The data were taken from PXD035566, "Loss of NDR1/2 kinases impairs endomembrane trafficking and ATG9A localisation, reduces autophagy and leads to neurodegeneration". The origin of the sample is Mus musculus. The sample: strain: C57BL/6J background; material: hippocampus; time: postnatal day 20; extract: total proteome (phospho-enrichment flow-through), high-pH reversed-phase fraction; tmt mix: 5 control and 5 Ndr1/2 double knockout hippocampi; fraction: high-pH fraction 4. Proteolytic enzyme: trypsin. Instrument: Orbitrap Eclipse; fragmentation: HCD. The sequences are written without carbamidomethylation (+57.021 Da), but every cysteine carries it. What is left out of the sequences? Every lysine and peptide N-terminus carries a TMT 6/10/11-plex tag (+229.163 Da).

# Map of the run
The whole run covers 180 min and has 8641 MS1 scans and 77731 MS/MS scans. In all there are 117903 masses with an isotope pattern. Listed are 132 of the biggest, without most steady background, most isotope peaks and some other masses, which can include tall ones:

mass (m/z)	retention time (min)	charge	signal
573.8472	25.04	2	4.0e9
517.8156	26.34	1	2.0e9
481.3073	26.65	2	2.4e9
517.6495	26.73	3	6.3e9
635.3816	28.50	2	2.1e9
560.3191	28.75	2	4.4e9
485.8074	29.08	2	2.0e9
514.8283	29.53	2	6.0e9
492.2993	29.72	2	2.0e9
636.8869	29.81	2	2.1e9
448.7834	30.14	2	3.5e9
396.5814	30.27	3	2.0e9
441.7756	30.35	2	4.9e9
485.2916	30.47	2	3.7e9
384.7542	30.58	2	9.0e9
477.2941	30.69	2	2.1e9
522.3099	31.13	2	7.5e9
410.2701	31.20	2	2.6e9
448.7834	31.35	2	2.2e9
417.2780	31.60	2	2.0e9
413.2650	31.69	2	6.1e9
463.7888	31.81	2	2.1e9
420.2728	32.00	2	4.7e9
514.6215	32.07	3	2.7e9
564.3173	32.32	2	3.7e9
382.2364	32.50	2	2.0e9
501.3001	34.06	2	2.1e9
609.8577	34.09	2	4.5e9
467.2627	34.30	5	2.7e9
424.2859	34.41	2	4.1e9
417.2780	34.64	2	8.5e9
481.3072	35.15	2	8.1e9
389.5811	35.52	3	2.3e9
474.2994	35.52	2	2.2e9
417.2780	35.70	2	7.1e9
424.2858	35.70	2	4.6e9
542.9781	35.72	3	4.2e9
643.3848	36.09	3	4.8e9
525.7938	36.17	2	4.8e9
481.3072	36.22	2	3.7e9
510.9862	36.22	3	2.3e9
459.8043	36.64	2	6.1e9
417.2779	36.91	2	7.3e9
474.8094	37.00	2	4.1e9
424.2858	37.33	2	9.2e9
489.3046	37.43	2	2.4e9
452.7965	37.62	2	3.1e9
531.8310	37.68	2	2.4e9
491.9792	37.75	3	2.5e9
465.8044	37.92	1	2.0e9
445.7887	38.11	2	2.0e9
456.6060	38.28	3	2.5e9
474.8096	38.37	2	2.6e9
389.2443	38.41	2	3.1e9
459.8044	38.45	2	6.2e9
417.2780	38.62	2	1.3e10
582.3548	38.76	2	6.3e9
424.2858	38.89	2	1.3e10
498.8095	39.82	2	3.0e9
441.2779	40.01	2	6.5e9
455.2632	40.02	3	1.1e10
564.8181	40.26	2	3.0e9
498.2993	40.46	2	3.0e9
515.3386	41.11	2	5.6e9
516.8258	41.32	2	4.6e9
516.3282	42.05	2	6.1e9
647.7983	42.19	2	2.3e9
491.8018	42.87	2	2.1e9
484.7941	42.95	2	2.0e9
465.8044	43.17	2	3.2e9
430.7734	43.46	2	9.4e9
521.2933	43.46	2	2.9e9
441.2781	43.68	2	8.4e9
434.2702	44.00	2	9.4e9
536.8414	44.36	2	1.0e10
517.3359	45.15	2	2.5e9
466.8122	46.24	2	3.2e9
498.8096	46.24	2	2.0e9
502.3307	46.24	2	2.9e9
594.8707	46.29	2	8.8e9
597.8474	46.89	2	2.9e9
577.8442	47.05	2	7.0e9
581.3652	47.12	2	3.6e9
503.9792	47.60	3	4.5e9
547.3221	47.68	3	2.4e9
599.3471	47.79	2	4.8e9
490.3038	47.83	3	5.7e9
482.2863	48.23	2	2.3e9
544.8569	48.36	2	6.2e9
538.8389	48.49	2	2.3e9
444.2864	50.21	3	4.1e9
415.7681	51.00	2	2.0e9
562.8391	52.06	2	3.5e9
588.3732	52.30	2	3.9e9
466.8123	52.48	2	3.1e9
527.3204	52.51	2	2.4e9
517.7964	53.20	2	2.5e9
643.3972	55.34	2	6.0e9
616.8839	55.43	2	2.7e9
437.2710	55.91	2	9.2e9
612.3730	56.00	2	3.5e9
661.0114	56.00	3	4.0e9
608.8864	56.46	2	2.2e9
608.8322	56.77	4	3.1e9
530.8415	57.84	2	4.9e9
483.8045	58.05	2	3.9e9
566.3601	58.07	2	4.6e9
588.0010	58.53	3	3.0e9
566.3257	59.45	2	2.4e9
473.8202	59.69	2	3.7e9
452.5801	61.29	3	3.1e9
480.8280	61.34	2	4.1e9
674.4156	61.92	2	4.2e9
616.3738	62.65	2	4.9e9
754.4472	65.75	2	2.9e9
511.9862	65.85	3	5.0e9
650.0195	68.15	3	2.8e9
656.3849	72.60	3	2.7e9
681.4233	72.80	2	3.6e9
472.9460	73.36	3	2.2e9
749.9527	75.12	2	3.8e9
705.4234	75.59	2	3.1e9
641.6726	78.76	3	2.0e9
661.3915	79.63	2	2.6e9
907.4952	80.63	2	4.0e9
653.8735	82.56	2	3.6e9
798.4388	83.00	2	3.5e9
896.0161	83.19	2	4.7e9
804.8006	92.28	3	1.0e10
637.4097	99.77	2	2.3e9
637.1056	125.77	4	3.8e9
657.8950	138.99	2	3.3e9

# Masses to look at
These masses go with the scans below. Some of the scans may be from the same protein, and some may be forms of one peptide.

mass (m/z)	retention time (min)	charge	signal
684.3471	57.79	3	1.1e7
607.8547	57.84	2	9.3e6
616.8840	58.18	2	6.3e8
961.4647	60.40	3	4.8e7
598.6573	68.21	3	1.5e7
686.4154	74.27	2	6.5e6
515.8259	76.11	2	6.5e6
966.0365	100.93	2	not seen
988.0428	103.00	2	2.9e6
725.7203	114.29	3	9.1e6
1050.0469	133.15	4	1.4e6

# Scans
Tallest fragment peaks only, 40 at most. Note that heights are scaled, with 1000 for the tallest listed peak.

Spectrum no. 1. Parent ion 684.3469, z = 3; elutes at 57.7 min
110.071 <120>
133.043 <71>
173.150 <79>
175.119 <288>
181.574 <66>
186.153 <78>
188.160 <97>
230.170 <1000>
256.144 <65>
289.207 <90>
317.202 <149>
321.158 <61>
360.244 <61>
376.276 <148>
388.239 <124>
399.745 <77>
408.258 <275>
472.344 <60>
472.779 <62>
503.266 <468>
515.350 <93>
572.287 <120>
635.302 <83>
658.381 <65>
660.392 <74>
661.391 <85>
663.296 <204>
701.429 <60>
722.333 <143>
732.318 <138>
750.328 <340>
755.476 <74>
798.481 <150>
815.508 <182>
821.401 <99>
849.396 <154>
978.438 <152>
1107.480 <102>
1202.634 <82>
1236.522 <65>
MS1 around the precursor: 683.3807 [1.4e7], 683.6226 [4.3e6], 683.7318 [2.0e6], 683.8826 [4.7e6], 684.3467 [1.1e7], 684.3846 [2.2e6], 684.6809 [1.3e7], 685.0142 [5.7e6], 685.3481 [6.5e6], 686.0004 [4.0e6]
Peak identities: y1 175.119, y4 815.508, y4²⁺ 408.258, y5²⁺ 472.779, y7 1202.634, b1 317.202, b2 388.239, b3 503.266, b4 663.296, b5 750.328, b6 849.396, b7 978.438, b8 1107.480, b9 1236.522, y2-NH3 515.350, y3-NH3 701.429, y4-NH3 798.481, y4-NH3²⁺ 399.745, b5-H2O 732.318, a1 289.207, a2 360.244, a4 635.302, a5 722.333, a6 821.401, imm C(cam) 133.043, whole tag 230.170
Top hit: SADCSVEEEPWKR
Confidence: 99%
Lower-ranked matches: none close

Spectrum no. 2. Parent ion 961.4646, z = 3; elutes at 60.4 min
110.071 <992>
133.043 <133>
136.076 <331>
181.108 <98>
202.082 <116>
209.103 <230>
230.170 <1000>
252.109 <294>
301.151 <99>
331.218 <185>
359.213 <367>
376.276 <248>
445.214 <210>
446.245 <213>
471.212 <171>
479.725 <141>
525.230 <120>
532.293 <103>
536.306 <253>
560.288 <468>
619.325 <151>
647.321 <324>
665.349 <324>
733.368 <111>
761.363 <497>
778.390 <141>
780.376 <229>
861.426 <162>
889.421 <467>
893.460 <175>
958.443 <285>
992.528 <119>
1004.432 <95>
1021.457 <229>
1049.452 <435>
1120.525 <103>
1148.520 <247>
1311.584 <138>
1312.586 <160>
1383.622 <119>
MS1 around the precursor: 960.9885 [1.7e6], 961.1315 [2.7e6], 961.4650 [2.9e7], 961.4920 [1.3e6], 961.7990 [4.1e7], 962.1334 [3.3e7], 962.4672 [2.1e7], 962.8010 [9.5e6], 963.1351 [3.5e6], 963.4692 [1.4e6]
Peak identities: y1 376.276, y2 536.306, y3 665.349, y4 780.376, y5 893.460, y6 992.528, b1 359.213, b2 446.245, b3 560.288, b4 647.321, b5 761.363, b6 889.421, b7 1049.452, b8 1148.520, b9 1311.584, a1 331.218, a3 532.293, a4 619.325, a5 733.368, a6 861.426, a7 1021.457, a8 1120.525, internal AH-CO 181.108, internal SN 202.082, internal AH 209.103, internal HN 252.109, internal NSV 301.151, imm H 110.071, imm C(cam) 133.043, imm Y 136.076, whole tag 230.170, b9 iso1 1312.586
Top hit: ESNSNQCVYAAHNSVVIDECK
Confidence: 99%
Lower-ranked matches: none close

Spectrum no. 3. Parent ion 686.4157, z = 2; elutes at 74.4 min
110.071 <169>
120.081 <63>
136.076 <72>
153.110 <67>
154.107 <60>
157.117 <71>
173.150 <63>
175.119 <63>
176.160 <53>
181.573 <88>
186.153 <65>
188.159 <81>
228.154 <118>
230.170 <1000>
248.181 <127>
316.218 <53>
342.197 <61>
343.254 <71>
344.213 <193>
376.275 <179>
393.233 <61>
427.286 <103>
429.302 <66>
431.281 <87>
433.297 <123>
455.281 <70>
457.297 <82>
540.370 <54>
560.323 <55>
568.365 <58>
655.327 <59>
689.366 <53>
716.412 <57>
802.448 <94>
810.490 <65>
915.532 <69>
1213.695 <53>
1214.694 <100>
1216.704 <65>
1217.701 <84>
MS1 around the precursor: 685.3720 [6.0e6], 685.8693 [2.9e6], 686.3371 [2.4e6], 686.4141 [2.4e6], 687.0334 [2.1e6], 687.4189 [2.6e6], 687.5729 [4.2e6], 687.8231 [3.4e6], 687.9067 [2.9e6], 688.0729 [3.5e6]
Peak identities: y1 376.275, y6 915.532, b1 344.213, b2 457.297, a1 316.218, a2 429.302, whole tag 230.170
Top hit: NLPEDVVK
Confidence: 30%
Lower-ranked matches: PEQLLEGK (10%)

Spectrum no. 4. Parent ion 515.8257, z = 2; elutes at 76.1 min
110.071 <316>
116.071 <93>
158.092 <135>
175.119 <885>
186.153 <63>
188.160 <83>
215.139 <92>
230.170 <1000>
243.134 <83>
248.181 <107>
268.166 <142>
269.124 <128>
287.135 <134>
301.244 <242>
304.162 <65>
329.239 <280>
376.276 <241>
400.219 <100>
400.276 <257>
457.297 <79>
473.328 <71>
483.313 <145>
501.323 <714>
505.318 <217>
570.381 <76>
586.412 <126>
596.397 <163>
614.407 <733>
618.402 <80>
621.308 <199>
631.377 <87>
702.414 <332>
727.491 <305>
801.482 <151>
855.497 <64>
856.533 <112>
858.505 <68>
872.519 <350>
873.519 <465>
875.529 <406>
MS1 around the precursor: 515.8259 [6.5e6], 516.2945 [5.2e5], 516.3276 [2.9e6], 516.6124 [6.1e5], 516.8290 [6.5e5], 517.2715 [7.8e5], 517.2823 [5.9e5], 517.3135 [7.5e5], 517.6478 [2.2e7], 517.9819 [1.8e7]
Peak identities: y1 175.119, y2 304.162, y5 631.377, y6 702.414, b1 329.239, b2 400.276, b3 501.323, b4 614.407, b5 727.491, b6 856.533, y1-NH3 158.092, y2-NH3 287.135, y3-NH3 400.219, b3-H2O 483.313, b4-H2O 596.397, a1 301.244, a3 473.328, a4 586.412, internal TL 215.139, internal LE 243.134, whole tag 230.170
Top hit: VATLLER
Confidence: 98%
Lower-ranked matches: none close

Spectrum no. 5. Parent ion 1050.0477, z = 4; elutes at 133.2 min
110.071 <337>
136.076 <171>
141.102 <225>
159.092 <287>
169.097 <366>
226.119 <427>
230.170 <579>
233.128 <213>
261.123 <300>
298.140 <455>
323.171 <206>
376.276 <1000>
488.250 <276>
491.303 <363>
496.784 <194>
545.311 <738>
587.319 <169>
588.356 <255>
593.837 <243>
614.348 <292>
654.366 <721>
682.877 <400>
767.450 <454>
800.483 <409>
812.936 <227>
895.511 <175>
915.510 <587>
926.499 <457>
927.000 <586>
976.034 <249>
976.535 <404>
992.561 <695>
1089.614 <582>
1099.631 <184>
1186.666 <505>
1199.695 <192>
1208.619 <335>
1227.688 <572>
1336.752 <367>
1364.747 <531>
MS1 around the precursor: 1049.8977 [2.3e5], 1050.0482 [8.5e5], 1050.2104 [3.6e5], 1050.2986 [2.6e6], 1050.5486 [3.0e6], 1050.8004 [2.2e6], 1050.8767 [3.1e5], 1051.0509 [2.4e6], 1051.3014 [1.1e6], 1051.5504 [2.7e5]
Peak identities: y1 376.276, y2 491.303, y3 654.366, y4 767.450, y5 895.511, y6 992.561, y6²⁺ 496.784, y7 1089.614, y7²⁺ 545.311, y8 1186.666, y8²⁺ 593.837, b5 800.483, b6 915.510, b8 1099.631, b9 1227.688, b9²⁺ 614.348, b10 1364.747, b10²⁺ 682.877, b12²⁺ 812.936, b14²⁺ 926.499, b15²⁺ 976.034, a9 1199.695, a10 1336.752, internal PA-CO 141.102, internal PA 169.097, internal PQ 226.119, internal PY-CO 233.128, internal PY 261.123, internal PAE 298.140, internal PPQ 323.171, internal PYIN 488.250, internal PYINV 587.319, imm H 110.071, imm Y 136.076, imm W 159.092, whole tag 230.170, b14²⁺ iso1 927.000, b15²⁺ iso1 976.535
Top hit: RISVDDALQHPYINVWYDPAEVEAPPPQIYDK
Confidence: 99%
Lower-ranked matches: none close

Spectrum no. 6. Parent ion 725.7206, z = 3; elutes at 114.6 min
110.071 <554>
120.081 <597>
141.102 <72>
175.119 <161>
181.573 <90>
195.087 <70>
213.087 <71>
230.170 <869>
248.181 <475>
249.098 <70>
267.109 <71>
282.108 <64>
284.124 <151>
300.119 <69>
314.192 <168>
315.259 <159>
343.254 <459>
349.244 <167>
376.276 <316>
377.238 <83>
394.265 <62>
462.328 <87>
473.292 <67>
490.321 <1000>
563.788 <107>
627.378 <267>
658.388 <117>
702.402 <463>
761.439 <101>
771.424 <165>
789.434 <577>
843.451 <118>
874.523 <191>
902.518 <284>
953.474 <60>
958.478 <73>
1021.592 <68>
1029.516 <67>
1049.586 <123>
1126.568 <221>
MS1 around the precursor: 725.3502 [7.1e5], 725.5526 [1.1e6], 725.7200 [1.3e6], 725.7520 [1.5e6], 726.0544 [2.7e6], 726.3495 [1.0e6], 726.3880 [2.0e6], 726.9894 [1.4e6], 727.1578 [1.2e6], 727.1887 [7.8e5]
Peak identities: y1 376.276, y3 627.378, y3²⁺ 314.192, y5 843.451, y6 958.478, y7 1029.516, y8 1126.568, y8²⁺ 563.788, b1 343.254, b2 490.321, b4 702.402, b5 789.434, b6 902.518, b7 1049.586, y2-NH3 473.292, b5-H2O 771.424, a1 315.259, a2 462.328, a5 761.439, a6 874.523, a7 1021.592, internal PD 213.087, internal EH-H2O 249.098, internal EH 267.109, internal PDS-H2O 282.108, internal PAD 284.124, internal PDS 300.119, imm H 110.071, imm F 120.081, whole tag 230.170
Top hit: LFPDSLFPADSEHNK
Confidence: 99%
Lower-ranked matches: none close

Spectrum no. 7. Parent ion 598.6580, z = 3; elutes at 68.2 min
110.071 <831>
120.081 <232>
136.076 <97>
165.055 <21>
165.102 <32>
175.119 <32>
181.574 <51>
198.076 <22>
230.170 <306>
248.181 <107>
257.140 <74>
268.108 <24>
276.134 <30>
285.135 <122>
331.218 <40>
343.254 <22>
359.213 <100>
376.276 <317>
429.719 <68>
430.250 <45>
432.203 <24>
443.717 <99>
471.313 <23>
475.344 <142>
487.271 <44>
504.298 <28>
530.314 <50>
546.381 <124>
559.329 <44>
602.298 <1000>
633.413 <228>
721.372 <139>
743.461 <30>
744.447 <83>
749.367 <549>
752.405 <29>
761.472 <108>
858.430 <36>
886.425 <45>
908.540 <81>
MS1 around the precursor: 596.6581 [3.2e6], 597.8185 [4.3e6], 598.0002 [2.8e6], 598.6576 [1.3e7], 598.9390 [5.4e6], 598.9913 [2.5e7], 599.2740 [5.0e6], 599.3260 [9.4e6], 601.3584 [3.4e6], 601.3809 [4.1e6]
Peak identities: y1 376.276, y2 475.344, y3 546.381, y4 633.413, y5 761.472, y6 908.540, b1 359.213, b2 430.250, b3 487.271, b4 602.298, b5 749.367, b6 886.425, b6²⁺ 443.717, y5-H2O 743.461, y5-NH3 744.447, a1 331.218, a5 721.372, a6 858.430, internal FH-CO 257.140, internal FQ 276.134, internal FH 285.135, internal FHF 432.203, imm H 110.071, imm F 120.081, whole tag 230.170
Top hit: EAGDFHFQSAVK
Confidence: 99%
Lower-ranked matches: none close

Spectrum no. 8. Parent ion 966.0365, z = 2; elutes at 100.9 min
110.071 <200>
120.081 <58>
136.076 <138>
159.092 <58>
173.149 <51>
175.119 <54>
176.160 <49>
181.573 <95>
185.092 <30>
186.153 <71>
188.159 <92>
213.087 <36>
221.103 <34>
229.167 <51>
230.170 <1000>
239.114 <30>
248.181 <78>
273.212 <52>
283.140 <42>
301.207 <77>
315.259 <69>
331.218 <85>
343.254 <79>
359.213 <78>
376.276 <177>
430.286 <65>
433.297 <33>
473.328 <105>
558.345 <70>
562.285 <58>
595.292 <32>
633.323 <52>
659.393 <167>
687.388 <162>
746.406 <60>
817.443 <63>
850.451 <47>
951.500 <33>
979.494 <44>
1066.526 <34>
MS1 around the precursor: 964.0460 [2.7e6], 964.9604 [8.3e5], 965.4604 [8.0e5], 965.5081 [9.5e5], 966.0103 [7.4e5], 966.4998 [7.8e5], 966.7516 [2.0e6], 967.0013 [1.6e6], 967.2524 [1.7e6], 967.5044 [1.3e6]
Peak identities: y1 376.276, y2 433.297, y4 659.393, b3 562.285, b4 633.323, b5 746.406, b6 817.443, whole tag 230.170
Top hit: MSNALAIQVDPEGK
Confidence: 99%
Lower-ranked matches: none close
Further peaks fit a co-eluting peptide: LSQEYESIDPGQQFTWEHSNLEANKPK/4 at m/z 966.50, with b2 430.286, y2 473.328, b3 558.345, b4 687.388, b5 850.451, b6 979.494, b7 1066.526

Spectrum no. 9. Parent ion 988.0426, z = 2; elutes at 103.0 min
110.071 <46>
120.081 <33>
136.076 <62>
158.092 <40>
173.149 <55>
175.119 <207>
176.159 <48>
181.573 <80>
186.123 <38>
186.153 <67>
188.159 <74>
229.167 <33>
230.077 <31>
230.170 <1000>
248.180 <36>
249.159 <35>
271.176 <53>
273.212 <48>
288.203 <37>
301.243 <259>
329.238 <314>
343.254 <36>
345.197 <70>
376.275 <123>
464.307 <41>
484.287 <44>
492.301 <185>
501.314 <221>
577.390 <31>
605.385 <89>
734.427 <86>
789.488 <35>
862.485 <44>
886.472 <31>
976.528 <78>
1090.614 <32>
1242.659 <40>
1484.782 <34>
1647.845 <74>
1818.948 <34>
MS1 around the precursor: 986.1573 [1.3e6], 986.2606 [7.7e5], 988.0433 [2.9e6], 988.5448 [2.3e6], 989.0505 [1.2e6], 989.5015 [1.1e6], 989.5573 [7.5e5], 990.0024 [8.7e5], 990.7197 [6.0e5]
Peak identities: y1 175.119, y2 288.203, y4 501.314, y8 886.472, b1 329.238, b2 492.301, b3 605.385, b4 734.427, b5 862.485, b6 976.528, y1-NH3 158.092, y2-NH3 271.176, y4-NH3 484.287, a1 301.243, a2 464.307, a3 577.390, internal DN 230.077, imm Y 136.076, whole tag 230.170
Top hit: VYLEQNLAAQDNVLR
Confidence: 99%
Lower-ranked matches: none close

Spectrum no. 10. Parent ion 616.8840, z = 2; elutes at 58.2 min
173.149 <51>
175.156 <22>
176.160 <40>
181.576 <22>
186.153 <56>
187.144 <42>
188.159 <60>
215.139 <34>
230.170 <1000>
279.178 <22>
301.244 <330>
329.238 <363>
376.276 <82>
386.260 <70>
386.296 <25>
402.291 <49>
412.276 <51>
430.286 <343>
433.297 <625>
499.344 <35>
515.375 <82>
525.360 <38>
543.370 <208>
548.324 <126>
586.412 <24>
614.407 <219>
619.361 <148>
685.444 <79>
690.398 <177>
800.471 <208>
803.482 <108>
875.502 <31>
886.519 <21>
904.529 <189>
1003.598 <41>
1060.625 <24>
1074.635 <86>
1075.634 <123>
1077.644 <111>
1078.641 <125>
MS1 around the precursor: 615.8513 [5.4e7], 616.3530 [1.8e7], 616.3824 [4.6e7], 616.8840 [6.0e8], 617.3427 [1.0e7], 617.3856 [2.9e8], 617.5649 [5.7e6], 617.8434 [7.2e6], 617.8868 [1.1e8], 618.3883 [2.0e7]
Peak identities: y1 376.276, y2 433.297, y3 548.324, y4 619.361, y5 690.398, y6 803.482, y7 904.529, b1 329.238, b2 430.286, b3 543.370, b4 614.407, b5 685.444, b6 800.471, y7-H2O 886.519, b2-H2O 412.276, b3-H2O 525.360, a1 301.244, a2 402.291, a3 515.375, a4 586.412, internal TL-CO 187.144, internal TL 215.139, whole tag 230.170
Top hit: VTLAAN(deam)GK
Confidence: 99%
Lower-ranked matches: none close

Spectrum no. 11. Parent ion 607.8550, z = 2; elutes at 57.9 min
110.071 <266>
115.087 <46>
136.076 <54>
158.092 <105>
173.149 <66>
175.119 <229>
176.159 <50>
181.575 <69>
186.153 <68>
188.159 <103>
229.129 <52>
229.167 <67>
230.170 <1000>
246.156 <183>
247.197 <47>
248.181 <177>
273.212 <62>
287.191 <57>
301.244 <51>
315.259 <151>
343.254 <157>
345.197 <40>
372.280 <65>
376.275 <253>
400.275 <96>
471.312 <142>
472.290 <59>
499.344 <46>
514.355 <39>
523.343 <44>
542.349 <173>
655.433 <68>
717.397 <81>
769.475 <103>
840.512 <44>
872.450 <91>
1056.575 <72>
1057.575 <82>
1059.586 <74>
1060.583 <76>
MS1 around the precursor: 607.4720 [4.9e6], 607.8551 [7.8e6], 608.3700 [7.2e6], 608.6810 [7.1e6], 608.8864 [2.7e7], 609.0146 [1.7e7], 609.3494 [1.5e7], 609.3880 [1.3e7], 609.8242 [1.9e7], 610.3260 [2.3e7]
Peak identities: y1 175.119, y2 246.156, y8 872.450, b1 343.254, b2 471.312, b3 542.349, b4 655.433, b5 769.475, b6 840.512, y1-NH3 158.092, y2-NH3 229.129, a1 315.259, a3 514.355, whole tag 230.170
Top hit: LQALNAEAR
Confidence: 99%
Lower-ranked matches: none close

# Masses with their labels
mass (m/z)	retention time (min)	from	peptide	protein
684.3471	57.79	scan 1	SADCSVEEEPWKR	Slc1a2
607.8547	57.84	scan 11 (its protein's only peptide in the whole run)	LQALNAEAR	Urgcp (rests on one peptide)
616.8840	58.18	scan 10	VTLAAN(deam)GK	Slc1a2
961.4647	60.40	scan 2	ESNSNQCVYAAHNSVVIDECK	Slc1a2
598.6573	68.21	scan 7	EAGDFHFQSAVK	Ptpn23
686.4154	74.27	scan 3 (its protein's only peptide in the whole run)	NLPEDVVK (only a guess)	Alms1, if the peptide is right (rests on one peptide)
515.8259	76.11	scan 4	VATLLER	Ptpn23
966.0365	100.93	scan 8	MSNALAIQVDPEGK	Snw1
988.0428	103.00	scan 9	VYLEQNLAAQDNVLR	Ptpn23
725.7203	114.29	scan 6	LFPDSLFPADSEHNK	Mapk10
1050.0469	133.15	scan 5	RISVDDALQHPYINVWYDPAEVEAPPPQIYDK	Mapk10

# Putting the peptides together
- Scans 1, 2 and 10: 3 peptides of Excitatory amino acid transporter 2 (Slc1a2, P43006). These scans cover residues 529-570 of its 572 residues.
- Scans 4, 7 and 9: 3 peptides of Tyrosine-protein phosphatase non-receptor type 23 (Ptpn23, Q6PB44). These scans cover residues 16-27, 616-630 and 688-694 of its 1692 residues.
- Scans 5 and 6: 2 peptides of Mitogen-activated protein kinase 10 (Mapk10, Q61831). These scans cover residues 312-326 and 347-378 of its 464 residues.